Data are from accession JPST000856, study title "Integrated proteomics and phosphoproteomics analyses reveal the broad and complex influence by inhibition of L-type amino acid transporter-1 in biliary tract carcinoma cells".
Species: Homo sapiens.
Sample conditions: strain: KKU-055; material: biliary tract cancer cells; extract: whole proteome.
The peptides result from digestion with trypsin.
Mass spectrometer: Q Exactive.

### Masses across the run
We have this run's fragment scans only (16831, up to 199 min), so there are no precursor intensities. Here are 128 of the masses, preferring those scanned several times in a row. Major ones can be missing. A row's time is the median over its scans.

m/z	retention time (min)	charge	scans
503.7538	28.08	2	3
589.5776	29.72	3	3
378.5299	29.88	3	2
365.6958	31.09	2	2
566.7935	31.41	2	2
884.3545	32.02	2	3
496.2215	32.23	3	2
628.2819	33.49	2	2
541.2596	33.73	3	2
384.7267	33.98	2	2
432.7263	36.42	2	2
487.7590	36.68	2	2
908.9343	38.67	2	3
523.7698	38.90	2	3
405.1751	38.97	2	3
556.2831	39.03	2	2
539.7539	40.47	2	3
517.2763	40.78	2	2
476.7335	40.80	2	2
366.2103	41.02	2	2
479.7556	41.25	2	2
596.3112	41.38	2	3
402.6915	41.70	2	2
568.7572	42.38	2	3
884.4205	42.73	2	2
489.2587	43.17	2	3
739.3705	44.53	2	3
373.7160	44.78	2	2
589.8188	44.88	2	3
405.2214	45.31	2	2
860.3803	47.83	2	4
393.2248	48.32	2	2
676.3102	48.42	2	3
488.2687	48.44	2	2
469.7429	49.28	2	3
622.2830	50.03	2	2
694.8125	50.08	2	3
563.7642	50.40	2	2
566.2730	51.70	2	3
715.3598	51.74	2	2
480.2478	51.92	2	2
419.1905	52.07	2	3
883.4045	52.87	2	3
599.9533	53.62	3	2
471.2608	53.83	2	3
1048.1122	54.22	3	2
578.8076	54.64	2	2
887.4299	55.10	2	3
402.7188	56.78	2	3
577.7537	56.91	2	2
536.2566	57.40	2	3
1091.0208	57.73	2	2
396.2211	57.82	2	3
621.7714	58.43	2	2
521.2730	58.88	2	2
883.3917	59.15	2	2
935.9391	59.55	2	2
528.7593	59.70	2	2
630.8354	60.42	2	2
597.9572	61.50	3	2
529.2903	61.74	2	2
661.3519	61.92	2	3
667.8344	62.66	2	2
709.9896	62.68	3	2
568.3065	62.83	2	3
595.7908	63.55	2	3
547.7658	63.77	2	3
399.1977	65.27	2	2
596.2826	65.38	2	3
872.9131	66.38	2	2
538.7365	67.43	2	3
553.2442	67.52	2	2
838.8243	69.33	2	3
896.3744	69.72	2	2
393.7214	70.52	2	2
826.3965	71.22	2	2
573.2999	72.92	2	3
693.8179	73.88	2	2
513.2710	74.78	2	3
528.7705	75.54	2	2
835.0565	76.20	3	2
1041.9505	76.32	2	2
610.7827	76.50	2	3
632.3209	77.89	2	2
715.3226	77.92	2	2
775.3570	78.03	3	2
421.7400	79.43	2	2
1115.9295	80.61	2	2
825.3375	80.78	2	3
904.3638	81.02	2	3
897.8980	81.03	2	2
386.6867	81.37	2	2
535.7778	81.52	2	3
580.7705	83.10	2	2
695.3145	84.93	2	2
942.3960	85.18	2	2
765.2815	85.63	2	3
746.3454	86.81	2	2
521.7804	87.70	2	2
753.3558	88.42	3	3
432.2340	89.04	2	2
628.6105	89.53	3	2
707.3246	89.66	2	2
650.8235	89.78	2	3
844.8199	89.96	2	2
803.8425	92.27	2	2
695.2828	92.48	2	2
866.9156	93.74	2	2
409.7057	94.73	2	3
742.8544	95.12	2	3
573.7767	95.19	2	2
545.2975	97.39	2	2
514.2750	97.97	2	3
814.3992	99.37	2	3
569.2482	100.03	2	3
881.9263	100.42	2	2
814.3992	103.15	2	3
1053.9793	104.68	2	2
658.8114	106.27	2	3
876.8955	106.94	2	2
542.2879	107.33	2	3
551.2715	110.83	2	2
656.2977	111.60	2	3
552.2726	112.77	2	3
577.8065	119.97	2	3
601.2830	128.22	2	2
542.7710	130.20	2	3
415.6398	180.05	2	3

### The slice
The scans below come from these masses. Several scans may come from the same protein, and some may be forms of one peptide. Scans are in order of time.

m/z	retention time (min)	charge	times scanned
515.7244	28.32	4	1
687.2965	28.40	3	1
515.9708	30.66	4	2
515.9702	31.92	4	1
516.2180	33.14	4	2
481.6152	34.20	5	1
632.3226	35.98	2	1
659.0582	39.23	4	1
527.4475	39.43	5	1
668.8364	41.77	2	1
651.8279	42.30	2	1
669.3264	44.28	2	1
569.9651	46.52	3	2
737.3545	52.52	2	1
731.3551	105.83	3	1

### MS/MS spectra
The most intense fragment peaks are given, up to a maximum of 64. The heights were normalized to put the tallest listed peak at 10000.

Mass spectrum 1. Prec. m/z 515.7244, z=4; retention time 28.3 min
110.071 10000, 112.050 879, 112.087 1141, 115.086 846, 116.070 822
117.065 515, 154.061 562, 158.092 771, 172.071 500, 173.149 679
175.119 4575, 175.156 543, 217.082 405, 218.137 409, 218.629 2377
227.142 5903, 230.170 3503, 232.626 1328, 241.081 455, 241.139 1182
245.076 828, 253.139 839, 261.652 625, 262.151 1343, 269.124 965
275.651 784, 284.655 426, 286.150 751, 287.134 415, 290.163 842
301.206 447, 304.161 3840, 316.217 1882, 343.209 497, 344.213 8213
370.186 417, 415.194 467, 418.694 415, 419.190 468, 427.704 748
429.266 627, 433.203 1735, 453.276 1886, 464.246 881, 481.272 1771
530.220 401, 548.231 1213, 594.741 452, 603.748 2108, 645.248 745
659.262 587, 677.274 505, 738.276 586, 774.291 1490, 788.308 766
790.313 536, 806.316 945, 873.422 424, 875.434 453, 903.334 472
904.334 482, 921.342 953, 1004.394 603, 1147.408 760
Best match: [+229.1629]-NHSGNDERDEEDEER
Probability correct: 0.99
From: PHD finger protein 6 (PHF6, Q8IWS0)
Explained peaks: 110.07 is H immonium; 112.09 is R-NH3 immonium; 158.09 is y1-NH3; 172.07 is GN internal; 175.12 is y1; 217.08 is DE-CO internal; 230.17 is intact tag; 232.63 is b2-NH3(2+); 241.14 is b2(2+); 245.08 is DE internal; 275.65 is b3-H2O(2+); 284.66 is b3(2+); 286.15 is y2-H2O; 287.13 is y2-NH3; 304.16 is y2; 316.22 is a1; 344.21 is b1; 370.19 is b5(2+); 415.19 is y3-H2O; 418.69 is b6-H2O(2+); 419.19 is b6-NH3(2+); 427.70 is b6(2+); 433.20 is y3; 453.28 is a2; 464.25 is b2-NH3; 481.27 is b2; 530.22 is y4-H2O; 548.23 is y4; 594.74 is y9-H2O(2+); 603.75 is y9(2+); 659.26 is y5-H2O; 677.27 is y5; 738.28 is y12-NH3(2+); 788.31 is y6-H2O; 790.31 is y13(2+); 806.32 is y6; 903.33 is y7-H2O; 904.33 is y7-H2O iso1; 921.34 is y7

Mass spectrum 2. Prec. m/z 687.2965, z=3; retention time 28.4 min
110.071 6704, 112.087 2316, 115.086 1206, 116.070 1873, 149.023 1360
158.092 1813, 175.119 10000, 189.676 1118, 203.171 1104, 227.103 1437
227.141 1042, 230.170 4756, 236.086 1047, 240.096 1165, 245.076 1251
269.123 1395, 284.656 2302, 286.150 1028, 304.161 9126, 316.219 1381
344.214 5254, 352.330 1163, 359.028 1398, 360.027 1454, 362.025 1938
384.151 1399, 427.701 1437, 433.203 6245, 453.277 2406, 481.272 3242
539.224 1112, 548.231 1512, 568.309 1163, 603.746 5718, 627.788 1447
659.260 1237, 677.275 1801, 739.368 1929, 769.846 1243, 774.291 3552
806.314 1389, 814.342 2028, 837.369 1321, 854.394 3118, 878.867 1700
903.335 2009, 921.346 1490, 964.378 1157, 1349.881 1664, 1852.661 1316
The same neutral mass as scan 1, in a different charge state and at about the same time. Shared peaks include that scan's y1, y2, y3, y4, y5, y6, y7 and y9(2+).
Best match: [+229.1629]-NHSGNDERDEEDEER
Probability correct: 0.99
From: PHD finger protein 6 (PHF6, Q8IWS0)
Explained peaks: 110.07 is H immonium; 112.09 is R-NH3 immonium; 158.09 is y1-NH3; 175.12 is y1; 230.17 is intact tag; 245.08 is DE internal; 284.66 is b3(2+); 286.15 is y2-H2O; 304.16 is y2; 316.22 is a1; 344.21 is b1; 427.70 is b6(2+); 433.20 is y3; 453.28 is a2; 481.27 is b2; 539.22 is y8(2+); 548.23 is y4; 568.31 is b3; 603.75 is y9(2+); 627.79 is b9(2+); 659.26 is y5-H2O; 677.28 is y5; 739.37 is b5; 806.31 is y6; 814.34 is b12(2+); 837.37 is b6-NH3; 854.39 is b6; 878.87 is b13(2+); 903.34 is y7-H2O; 921.35 is y7

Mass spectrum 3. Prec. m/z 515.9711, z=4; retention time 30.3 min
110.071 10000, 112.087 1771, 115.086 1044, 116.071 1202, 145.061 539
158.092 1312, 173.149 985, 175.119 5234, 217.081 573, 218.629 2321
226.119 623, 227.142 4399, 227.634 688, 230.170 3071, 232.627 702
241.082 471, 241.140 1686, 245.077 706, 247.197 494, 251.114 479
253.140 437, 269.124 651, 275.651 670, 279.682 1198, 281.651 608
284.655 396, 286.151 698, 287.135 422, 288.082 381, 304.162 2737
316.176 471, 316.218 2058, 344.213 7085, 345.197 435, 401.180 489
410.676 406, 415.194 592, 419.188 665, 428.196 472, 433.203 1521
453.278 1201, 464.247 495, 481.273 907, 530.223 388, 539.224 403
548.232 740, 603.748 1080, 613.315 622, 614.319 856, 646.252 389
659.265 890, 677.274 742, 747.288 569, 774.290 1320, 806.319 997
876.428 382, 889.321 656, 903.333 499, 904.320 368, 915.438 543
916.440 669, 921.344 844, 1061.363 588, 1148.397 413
Compared with scan 1, this peptide measures about 0.99 Da heavier. Recurring here: that scan's y1, y2, y3, y4, y5, y6, y7 and y9(2+). Moved by the same mass, divided by the ion's charge: scan 1's b6(2+) to 428.20.
Best match: [+229.1629]-NHSGN[+0.9840]DERDEEDEER
Probability correct: 0.90
From: PHD finger protein 6 (PHF6, Q8IWS0)
Explained peaks: 110.07 is H immonium; 112.09 is R-NH3 immonium; 145.06 is SG internal; 158.09 is y1-NH3; 175.12 is y1; 217.08 is DE-CO internal; 230.17 is intact tag; 232.63 is b2-NH3(2+); 241.14 is b2(2+); 245.08 is DE internal; 275.65 is b3-H2O(2+); 284.66 is b3(2+); 286.15 is y2-H2O; 287.14 is y2-NH3; 288.08 is GN[+0.9840]D internal; 304.16 is y2; 316.22 is a1; 344.21 is b1; 401.18 is DER internal; 415.19 is y3-H2O; 419.19 is b9(3+); 428.20 is b6(2+); 433.20 is y3; 453.28 is a2; 464.25 is b2-NH3; 481.27 is b2; 530.22 is y4-H2O; 539.22 is y8(2+); 548.23 is y4; 603.75 is y9(2+); 659.27 is y5-H2O; 677.27 is y5; 747.29 is y12(2+); 806.32 is y6; 903.33 is y7-H2O; 904.32 is y7-NH3; 921.34 is y7

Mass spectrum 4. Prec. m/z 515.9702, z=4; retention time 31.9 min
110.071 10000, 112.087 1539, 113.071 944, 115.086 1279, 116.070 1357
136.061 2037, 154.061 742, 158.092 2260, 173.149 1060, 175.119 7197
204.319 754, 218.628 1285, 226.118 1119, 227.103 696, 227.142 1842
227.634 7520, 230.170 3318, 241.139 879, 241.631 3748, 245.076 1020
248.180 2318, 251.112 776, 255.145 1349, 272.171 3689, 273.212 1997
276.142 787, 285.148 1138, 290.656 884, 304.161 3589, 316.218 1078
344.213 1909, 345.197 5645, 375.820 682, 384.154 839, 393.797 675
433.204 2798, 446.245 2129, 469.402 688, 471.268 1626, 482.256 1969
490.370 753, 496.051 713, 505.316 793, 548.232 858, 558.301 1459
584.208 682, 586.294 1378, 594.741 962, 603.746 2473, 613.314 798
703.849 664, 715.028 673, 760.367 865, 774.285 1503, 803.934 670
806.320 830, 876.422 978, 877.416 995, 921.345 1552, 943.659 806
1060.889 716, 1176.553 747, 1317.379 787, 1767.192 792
Same precursor as scan 3, but 2 min later. A modification may sit on another residue here, which would move the fragments between the two sites. Recurring here: that scan's y1, y2, y3, y4, y6, y7 and y9(2+).
Best match: [+229.1629]-N[+0.9840]HSGNDERDEEDEER
Probability correct: 0.98
From: PHD finger protein 6 (PHF6, Q8IWS0)
Explained peaks: 110.07 is H immonium; 112.09 is R-NH3 immonium; 158.09 is y1-NH3; 175.12 is y1; 230.17 is intact tag; 241.63 is b2(2+); 245.08 is DE internal; 276.14 is b3-H2O(2+); 285.15 is b3(2+); 304.16 is y2; 345.20 is b1; 433.20 is y3; 482.26 is b2; 548.23 is y4; 594.74 is y9-H2O(2+); 603.75 is y9(2+); 806.32 is y6; 921.35 is y7

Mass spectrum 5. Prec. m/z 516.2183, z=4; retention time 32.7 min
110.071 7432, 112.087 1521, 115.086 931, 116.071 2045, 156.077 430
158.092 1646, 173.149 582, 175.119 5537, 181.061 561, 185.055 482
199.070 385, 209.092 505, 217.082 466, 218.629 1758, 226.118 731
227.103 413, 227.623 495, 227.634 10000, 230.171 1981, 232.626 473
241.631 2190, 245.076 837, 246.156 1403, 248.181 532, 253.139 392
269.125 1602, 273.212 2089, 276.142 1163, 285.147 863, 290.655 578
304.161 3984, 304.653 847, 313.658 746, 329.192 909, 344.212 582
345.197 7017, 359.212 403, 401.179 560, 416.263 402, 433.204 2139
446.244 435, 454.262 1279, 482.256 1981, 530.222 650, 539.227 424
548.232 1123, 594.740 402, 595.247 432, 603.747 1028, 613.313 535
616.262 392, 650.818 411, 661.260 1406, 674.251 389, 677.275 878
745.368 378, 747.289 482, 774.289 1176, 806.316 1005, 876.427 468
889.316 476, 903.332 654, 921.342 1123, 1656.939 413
Relative to scan 3, the neutral mass is about 0.99 Da heavier. The peaks in common include scan 3's y3, y4, y5, y6, y7, y8(2+), y9(2+) and y12(2+). Moved by the same mass, divided by the ion's charge: that scan's b1 to 345.20, b2 to 482.26, b2(2+) to 241.63, b3(2+) to 285.15.
Best match: [+229.1629]-N[+0.9840]HSGN[+0.9840]DERDEEDEER
Probability correct: 0.85
Competing matches: [+229.1629]-N[+0.9840]HSGNDERDEEDEER at M+1 (prob. 0.10)
A deamidated peptide is hard to tell from a heavier isotope of the unmodified one.
From: PHD finger protein 6 (PHF6, Q8IWS0)
Explained peaks for the leading candidate: 110.07 is H immonium; 112.09 is R-NH3 immonium; 158.09 is y1-NH3; 175.12 is y1; 217.08 is DE-CO internal; 230.17 is intact tag; 232.63 is b2-H2O(2+); 241.63 is b2(2+); 245.08 is DE internal; 276.14 is b3-H2O(2+); 285.15 is b3(2+); 304.16 is y2; 304.65 is b4-H2O(2+); 313.66 is b4(2+); 345.20 is b1; 401.18 is DER internal; 433.20 is y3; 454.26 is a2; 482.26 is b2; 530.22 is y4-H2O; 539.23 is y8(2+); 548.23 is y4; 594.74 is y9-H2O(2+); 595.25 is y9-H2O(2+) iso1; 603.75 is y9(2+); 661.26 is y10(2+); 677.28 is y5; 747.29 is y12(2+); 806.32 is y6; 903.33 is y7-H2O; 921.34 is y7

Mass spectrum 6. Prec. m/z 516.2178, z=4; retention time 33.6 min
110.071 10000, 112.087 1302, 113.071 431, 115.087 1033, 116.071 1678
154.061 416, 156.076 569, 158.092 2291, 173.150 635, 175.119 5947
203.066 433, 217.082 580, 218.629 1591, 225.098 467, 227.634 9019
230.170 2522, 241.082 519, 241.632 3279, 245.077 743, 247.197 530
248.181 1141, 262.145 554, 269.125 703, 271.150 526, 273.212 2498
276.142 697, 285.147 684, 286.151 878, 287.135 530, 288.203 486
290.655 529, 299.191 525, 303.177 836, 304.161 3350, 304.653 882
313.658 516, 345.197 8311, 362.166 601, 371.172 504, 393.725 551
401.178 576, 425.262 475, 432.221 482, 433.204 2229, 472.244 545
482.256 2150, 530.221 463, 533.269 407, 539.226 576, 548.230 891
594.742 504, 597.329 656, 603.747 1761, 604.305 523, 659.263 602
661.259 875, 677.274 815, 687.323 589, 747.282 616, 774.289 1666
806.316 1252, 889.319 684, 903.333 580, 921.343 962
Same precursor as scan 5. Recurring here: that scan's y4, y5, y6, y7, y8(2+), y9(2+), y10(2+) and y12(2+).
Best match: [+229.1629]-N[+0.9840]HSGN[+0.9840]DERDEEDEER
Probability correct: 0.98
From: PHD finger protein 6 (PHF6, Q8IWS0)
Explained peaks: 110.07 is H immonium; 112.09 is R-NH3 immonium; 158.09 is y1-NH3; 175.12 is y1; 217.08 is DE-CO internal; 225.10 is HS internal; 230.17 is intact tag; 241.63 is b2(2+); 245.08 is DE internal; 276.14 is b3-H2O(2+); 285.15 is b3(2+); 286.15 is y2-H2O; 287.14 is y2-NH3; 304.16 is y2; 304.65 is b4-H2O(2+); 313.66 is b4(2+); 345.20 is b1; 362.17 is b5-H2O(2+); 371.17 is b5(2+); 401.18 is DER internal; 433.20 is y3; 482.26 is b2; 530.22 is y4-H2O; 539.23 is y8(2+); 548.23 is y4; 594.74 is y9-H2O(2+); 603.75 is y9(2+); 659.26 is y5-H2O; 661.26 is y10(2+); 677.27 is y5; 747.28 is y12(2+); 806.32 is y6; 903.33 is y7-H2O; 921.34 is y7

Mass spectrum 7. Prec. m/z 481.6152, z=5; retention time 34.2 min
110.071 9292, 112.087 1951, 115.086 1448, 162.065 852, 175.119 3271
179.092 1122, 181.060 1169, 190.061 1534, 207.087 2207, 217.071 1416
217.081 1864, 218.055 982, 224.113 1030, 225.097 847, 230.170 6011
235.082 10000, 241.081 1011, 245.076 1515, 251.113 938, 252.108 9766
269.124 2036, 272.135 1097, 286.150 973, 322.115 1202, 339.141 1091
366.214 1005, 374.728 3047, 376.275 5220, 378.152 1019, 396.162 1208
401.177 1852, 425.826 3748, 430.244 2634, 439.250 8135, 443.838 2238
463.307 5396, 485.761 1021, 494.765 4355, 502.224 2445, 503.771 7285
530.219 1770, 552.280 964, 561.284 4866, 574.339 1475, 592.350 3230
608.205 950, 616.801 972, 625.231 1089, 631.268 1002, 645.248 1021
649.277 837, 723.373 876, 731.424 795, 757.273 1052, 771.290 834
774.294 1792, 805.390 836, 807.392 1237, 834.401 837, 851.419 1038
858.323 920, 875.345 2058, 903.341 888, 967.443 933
Best match: NHSGNDERDEEDEERESK[+229.1629]
Probability correct: 0.99
From: PHD finger protein 6 (PHF6, Q8IWS0)
Explained peaks: 110.07 is H immonium; 112.09 is R-NH3 immonium; 207.09 is HS-H2O internal; 217.08 is ES internal; 224.11 is a2; 225.10 is HS internal; 230.17 is intact tag; 235.08 is b2-NH3; 245.08 is DE internal; 252.11 is b2; 272.14 is RD internal; 286.15 is ER internal; 322.12 is b3-NH3; 339.14 is b3; 366.21 is y4-NH3(2+); 374.73 is y4(2+); 376.28 is y1; 378.15 is b4-H2O; 396.16 is b4; 401.18 is DER internal; 430.24 is y5-H2O(2+); 439.25 is y5(2+); 463.31 is y2; 494.77 is y6-H2O(2+); 502.22 is ERES internal; 503.77 is y6(2+); 530.22 is ERDE internal; 552.28 is y7-H2O(2+); 561.28 is y7(2+); 574.34 is y3-H2O; 592.35 is y3; 608.21 is b6-NH3; 616.80 is y8-H2O(2+); 625.23 is b6; 731.42 is y4-NH3

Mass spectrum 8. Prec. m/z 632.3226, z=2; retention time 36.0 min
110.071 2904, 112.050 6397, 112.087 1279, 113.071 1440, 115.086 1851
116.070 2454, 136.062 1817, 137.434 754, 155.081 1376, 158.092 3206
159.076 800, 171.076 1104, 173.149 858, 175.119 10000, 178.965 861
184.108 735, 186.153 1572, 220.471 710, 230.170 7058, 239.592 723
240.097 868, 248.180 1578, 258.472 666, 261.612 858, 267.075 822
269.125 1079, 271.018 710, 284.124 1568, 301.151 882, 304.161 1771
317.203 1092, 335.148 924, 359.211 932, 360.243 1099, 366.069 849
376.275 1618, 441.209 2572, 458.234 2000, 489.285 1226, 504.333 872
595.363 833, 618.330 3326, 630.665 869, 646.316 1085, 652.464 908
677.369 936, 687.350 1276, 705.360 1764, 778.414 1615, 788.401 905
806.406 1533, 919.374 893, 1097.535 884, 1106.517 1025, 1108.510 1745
Best match: [+229.1629]-SATESTPGER
Probability correct: 0.99
From: Chromodomain-helicase-DNA-binding protein 3 (CHD3, Q12873)
Explained peaks: 112.09 is R-NH3 immonium; 158.09 is y1-NH3; 175.12 is y1; 230.17 is intact tag; 284.12 is PGE internal; 304.16 is y2; 317.20 is b1; 360.24 is a2; 441.21 is y4-NH3; 458.23 is y4; 489.29 is b3; 618.33 is b4; 646.32 is y6; 677.37 is a5; 687.35 is b5-H2O; 705.36 is b5; 778.41 is a6; 788.40 is b6-H2O; 806.41 is b6

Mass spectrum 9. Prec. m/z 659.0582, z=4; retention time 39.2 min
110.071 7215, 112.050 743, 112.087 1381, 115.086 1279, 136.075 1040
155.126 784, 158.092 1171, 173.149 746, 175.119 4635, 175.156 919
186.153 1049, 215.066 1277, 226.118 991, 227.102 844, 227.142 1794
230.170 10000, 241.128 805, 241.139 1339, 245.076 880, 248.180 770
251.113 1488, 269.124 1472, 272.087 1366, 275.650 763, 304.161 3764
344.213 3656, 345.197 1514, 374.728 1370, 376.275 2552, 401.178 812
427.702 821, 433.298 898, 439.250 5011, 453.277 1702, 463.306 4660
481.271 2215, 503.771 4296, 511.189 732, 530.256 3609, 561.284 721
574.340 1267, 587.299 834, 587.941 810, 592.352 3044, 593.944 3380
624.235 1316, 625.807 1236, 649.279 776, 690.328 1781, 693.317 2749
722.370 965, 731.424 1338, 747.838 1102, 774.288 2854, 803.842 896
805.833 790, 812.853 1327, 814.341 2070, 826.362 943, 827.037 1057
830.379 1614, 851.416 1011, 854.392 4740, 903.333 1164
Against scan 7, the neutral mass is about 229.16 Da heavier. Recurring here: scan 7's y1, y2, y3, y4(2+), y5(2+), y6(2+) and y7(2+). Moved by the same mass: that scan's b2 to 481.27, b6 to 854.39.
Best match: [+229.1629]-NHSGNDERDEEDEERESK[+229.1629]
Probability correct: 0.99
From: PHD finger protein 6 (PHF6, Q8IWS0)
Explained peaks: 110.07 is H immonium; 112.09 is R-NH3 immonium; 230.17 is intact tag; 241.14 is b2(2+); 245.08 is DE internal; 275.65 is b3-H2O(2+); 304.16 is b4-H2O(2+); 344.21 is b1; 374.73 is y4(2+); 376.28 is y1; 401.18 is DER internal; 427.70 is b6(2+); 439.25 is y5(2+); 453.28 is a2; 463.31 is y2; 481.27 is b2; 503.77 is y6(2+); 561.28 is y7(2+); 574.34 is y3-H2O; 592.35 is y3; 593.94 is y12(3+); 625.81 is y8(2+); 690.33 is y9(2+); 731.42 is y4-NH3; 747.84 is y10(2+); 805.83 is b12-NH3(2+); 814.34 is b12(2+); 854.39 is b6

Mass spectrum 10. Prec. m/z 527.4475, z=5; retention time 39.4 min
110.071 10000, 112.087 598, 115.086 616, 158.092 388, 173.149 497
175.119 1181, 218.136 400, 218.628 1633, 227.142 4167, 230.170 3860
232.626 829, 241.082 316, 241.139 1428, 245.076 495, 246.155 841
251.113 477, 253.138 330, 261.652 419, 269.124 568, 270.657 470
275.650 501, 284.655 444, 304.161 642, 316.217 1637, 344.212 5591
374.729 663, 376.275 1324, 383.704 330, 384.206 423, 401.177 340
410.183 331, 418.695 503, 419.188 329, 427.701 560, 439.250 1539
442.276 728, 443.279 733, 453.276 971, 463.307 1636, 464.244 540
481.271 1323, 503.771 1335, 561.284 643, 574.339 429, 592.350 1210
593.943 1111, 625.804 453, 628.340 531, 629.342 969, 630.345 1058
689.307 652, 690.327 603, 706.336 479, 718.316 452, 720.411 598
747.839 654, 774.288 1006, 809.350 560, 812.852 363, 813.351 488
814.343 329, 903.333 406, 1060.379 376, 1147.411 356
Same neutral mass as scan 9, at another charge and at about the same time. The peaks in common include that scan's y4(2+), y5(2+), y6(2+), y7(2+), y8(2+), y9(2+), y10(2+) and y12(3+).
Best match: [+229.1629]-NHSGNDERDEEDEERESK[+229.1629]
Probability correct: 0.99
From: PHD finger protein 6 (PHF6, Q8IWS0)
Explained peaks: 110.07 is H immonium; 112.09 is R-NH3 immonium; 230.17 is intact tag; 232.63 is b2-NH3(2+); 241.14 is b2(2+); 245.08 is DE internal; 275.65 is b3-H2O(2+); 284.66 is b3(2+); 304.16 is b4-H2O(2+); 316.22 is a1; 344.21 is b1; 374.73 is y4(2+); 376.28 is y1; 401.18 is DER internal; 418.70 is b6-H2O(2+); 419.19 is b6-NH3(2+); 427.70 is b6(2+); 439.25 is y5(2+); 453.28 is a2; 463.31 is y2; 464.24 is b2-NH3; 481.27 is b2; 503.77 is y6(2+); 561.28 is y7(2+); 574.34 is y3-H2O; 592.35 is y3; 593.94 is y12(3+); 625.80 is y8(2+); 689.31 is y15(3+); 690.33 is y9(2+); 718.32 is y16(3+); 747.84 is y10(2+); 814.34 is b12(2+)

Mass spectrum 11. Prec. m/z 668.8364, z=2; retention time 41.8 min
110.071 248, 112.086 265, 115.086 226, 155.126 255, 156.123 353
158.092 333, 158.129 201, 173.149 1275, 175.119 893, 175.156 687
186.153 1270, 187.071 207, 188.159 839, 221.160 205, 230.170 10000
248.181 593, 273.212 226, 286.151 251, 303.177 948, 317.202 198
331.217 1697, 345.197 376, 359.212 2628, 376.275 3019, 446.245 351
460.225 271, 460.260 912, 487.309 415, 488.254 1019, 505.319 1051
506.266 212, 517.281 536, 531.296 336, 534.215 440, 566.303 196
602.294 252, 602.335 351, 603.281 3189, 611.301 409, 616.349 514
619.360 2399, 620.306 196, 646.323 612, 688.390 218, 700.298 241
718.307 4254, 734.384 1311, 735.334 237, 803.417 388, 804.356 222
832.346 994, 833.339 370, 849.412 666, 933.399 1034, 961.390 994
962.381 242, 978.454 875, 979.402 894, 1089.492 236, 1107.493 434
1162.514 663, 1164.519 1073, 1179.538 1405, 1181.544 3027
Best match: [+229.1629]-EEDDNEK[+229.1629]
Probability correct: 0.99
From: Protein CDV3 homolog (CDV3, Q9UKY7)
Explained peaks: 230.17 is intact tag; 331.22 is a1; 359.21 is b1; 376.28 is y1; 460.26 is a2; 487.31 is y2-H2O; 488.25 is b2; 505.32 is y2; 602.34 is y3-NH3; 603.28 is b3; 619.36 is y3; 700.30 is b4-H2O; 718.31 is b4; 734.38 is y4; 804.36 is a5; 832.35 is b5; 849.41 is y5; 933.40 is a6; 961.39 is b6; 978.45 is y6

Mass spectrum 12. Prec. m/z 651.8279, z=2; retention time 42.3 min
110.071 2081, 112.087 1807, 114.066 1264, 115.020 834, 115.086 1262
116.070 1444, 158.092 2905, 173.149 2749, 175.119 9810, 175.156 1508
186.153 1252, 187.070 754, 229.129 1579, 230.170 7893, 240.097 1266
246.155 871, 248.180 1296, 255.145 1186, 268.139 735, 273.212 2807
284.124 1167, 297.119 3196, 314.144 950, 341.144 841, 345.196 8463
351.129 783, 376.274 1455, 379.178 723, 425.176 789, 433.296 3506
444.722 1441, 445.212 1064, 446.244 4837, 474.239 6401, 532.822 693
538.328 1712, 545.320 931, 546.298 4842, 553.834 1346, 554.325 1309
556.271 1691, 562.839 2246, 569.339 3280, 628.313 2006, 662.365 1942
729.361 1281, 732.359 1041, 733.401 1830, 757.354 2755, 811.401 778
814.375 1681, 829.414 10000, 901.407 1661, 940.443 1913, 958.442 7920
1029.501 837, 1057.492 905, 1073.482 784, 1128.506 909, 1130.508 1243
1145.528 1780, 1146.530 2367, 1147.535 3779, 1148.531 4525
Best match: [+229.1629]-DEPGEGSGVAR
Probability correct: 0.99
From: E3 ubiquitin-protein ligase UBR5 (UBR5, O95071)
Explained peaks: 112.09 is R-NH3 immonium; 158.09 is y1-NH3; 175.12 is y1; 187.07 is GE internal; 229.13 is y2-NH3; 230.17 is intact tag; 246.16 is y2; 284.12 is EPG internal; 341.14 is PGEG internal; 345.20 is b1; 446.24 is a2; 474.24 is b2; 546.30 is y6; 628.31 is b4; 729.36 is a5; 732.36 is y8; 757.35 is b5; 811.40 is y9-H2O; 814.38 is b6; 829.41 is y9; 901.41 is b7; 940.44 is y10-H2O; 1029.50 is a9; 1057.49 is b9

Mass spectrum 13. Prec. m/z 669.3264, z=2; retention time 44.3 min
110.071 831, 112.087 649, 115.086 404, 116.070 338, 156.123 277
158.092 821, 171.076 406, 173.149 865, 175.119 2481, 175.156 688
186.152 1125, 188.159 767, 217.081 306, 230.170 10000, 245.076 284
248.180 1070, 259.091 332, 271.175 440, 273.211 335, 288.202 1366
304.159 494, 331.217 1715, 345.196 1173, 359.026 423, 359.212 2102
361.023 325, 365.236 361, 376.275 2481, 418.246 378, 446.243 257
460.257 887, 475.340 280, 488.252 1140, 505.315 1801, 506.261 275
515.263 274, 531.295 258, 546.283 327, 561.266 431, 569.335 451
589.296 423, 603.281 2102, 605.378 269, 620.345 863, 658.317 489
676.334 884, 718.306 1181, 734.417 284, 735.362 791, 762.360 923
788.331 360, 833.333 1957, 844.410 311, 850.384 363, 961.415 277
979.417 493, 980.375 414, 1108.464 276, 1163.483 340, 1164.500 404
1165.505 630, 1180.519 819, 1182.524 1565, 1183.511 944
Compared with scan 11, the neutral mass is about 0.98 Da heavier. The peaks in common include that scan's b1, b2, b3, b4, y1 and y2. Moved by the same mass: that scan's b5 to 833.33, y3 to 620.35, y4 to 735.36, y5 to 850.38.
Best match: [+229.1629]-EEDDN[+0.9840]EK[+229.1629]
Probability correct: 0.99
From: Protein CDV3 homolog (CDV3, Q9UKY7)
Explained peaks: 230.17 is intact tag; 331.22 is a1; 359.21 is b1; 376.28 is y1; 460.26 is a2; 488.25 is b2; 505.32 is y2; 603.28 is b3; 620.35 is y3; 718.31 is b4; 735.36 is y4; 833.33 is b5; 850.38 is y5; 961.42 is y6-H2O

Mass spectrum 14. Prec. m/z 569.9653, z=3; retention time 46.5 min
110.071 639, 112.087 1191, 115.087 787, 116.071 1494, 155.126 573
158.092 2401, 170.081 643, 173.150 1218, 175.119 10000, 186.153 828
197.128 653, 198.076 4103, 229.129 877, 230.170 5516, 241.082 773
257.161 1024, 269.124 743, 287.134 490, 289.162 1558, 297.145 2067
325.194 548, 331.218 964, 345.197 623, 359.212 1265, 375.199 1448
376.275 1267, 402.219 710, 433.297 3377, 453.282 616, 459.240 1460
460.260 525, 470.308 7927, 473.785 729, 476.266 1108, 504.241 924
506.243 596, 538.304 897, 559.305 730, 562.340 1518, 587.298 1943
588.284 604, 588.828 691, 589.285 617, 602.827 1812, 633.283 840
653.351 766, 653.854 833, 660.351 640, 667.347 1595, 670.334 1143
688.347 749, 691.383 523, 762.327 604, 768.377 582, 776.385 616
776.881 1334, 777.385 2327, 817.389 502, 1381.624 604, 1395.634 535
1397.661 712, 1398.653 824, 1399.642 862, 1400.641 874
Best match: [+229.1629]-ETK[+229.1629]EEEEAER
Probability correct: 0.99
From: E3 ubiquitin-protein ligase UBR5 (UBR5, O95071)
Explained peaks: 112.09 is R-NH3 immonium; 158.09 is y1-NH3; 175.12 is y1; 230.17 is intact tag; 287.13 is y2-NH3; 331.22 is a1; 359.21 is b1; 375.20 is y3; 460.26 is b2; 473.79 is b4(2+); 504.24 is y4; 538.30 is b5(2+); 602.83 is b6(2+); 633.28 is y5; 667.35 is b7(2+); 762.33 is y6

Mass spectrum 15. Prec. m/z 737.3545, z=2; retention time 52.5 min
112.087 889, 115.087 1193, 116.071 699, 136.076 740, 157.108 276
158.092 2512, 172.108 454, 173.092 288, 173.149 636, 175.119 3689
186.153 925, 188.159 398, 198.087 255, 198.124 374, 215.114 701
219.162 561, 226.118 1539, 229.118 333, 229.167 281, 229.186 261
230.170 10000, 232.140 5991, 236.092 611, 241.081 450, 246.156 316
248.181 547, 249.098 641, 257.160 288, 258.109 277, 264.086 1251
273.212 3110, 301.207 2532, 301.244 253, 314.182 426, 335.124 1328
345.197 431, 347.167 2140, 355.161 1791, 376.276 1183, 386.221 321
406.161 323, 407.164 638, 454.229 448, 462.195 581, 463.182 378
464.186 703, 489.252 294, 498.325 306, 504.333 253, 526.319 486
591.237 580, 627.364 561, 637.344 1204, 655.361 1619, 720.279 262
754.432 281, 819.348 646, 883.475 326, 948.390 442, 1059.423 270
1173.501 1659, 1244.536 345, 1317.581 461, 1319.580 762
Best match: [+229.1629]-APQEVEEDDGR
Probability correct: 0.99
From: Transforming acidic coiled-coil-containing protein 3 (TACC3, Q9Y6A5)
Explained peaks: 112.09 is R-NH3 immonium; 157.11 is y1-H2O; 158.09 is y1-NH3; 175.12 is y1; 198.12 is PQ-CO internal; 215.11 is y2-NH3; 226.12 is PQ internal; 229.12 is EV internal; 230.17 is intact tag; 232.14 is y2; 258.11 is QE internal; 273.21 is a1; 301.21 is b1; 347.17 is y3; 355.16 is PQE internal; 454.23 is PQEV internal; 462.20 is y4; 498.33 is a3; 526.32 is b3; 591.24 is y5; 627.36 is a4; 655.36 is b4; 720.28 is y6; 754.43 is b5; 819.35 is y7; 883.48 is b6; 948.39 is y8; 1059.42 is y9-NH3; 1173.50 is y10

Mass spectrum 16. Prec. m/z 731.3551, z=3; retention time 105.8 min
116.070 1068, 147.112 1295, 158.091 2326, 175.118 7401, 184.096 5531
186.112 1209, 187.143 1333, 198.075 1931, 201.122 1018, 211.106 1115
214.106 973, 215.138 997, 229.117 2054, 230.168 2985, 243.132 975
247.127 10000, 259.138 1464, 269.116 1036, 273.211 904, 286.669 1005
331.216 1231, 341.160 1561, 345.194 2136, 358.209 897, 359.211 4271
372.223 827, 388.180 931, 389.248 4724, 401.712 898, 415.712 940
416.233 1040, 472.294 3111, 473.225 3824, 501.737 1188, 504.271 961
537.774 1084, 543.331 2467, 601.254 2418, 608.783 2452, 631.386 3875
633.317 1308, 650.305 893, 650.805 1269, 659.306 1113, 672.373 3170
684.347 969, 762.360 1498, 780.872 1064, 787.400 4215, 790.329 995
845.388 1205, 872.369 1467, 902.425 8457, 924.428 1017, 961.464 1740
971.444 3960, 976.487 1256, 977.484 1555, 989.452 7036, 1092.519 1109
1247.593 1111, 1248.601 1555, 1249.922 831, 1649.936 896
Best match: [+229.1629]-DAREEDGVDTIEEDLTR
Probability correct: 0.99
From: Glutamate-rich protein 1 (ERICH1, Q86X53)
Explained peaks: 158.09 is y1-NH3; 175.12 is y1; 230.17 is intact tag; 259.14 is y2-NH3; 286.67 is b3(2+); 345.19 is b1; 372.22 is y3-NH3; 389.25 is y3; 415.71 is b5(2+); 416.23 is b2; 473.23 is b6(2+); 501.74 is b7(2+); 504.27 is y4; 608.78 is b9(2+); 633.32 is y5; 650.31 is b10-H2O(2+); 650.81 is b10-H2O(2+) iso1; 659.31 is b10(2+); 684.35 is b4-NH3; 762.36 is y6; 924.43 is y16(2+); 976.49 is y8; 1247.59 is y11; 1248.60 is y11 iso1

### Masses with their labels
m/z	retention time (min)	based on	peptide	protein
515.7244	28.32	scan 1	[+229.1629]-NHSGNDERDEEDEER	PHF6
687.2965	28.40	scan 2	[+229.1629]-NHSGNDERDEEDEER	PHF6
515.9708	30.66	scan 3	[+229.1629]-NHSGN[+0.9840]DERDEEDEER	PHF6
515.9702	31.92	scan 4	[+229.1629]-N[+0.9840]HSGNDERDEEDEER	PHF6
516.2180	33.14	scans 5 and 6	[+229.1629]-N[+0.9840]HSGN[+0.9840]DERDEEDEER	PHF6
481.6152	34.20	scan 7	NHSGNDERDEEDEERESK[+229.1629]	PHF6
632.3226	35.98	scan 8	[+229.1629]-SATESTPGER	CHD3
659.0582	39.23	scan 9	[+229.1629]-NHSGNDERDEEDEERESK[+229.1629]	PHF6
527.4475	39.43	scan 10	[+229.1629]-NHSGNDERDEEDEERESK[+229.1629]	PHF6
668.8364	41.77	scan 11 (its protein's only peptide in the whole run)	[+229.1629]-EEDDNEK[+229.1629]	CDV3 (rests on one peptide)
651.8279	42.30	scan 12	[+229.1629]-DEPGEGSGVAR	UBR5
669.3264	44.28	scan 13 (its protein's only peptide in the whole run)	[+229.1629]-EEDDN[+0.9840]EK[+229.1629]	CDV3 (rests on one peptide)
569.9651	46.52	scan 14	[+229.1629]-ETK[+229.1629]EEEEAER	UBR5
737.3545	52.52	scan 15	[+229.1629]-APQEVEEDDGR	TACC3
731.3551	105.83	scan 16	[+229.1629]-DAREEDGVDTIEEDLTR	ERICH1

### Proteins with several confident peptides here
- Scans 1, 2, 3, 4, 5, 6, 7, 9 and 10: 2 peptides of PHD finger protein 6 (PHF6, Q8IWS0). These scans cover residues 328-345 of its 365 residues.
- Scans 12 and 14: 2 peptides of E3 ubiquitin-protein ligase UBR5 (UBR5, O95071). These scans cover residues 937-946 and 2283-2293 of its 2799 residues.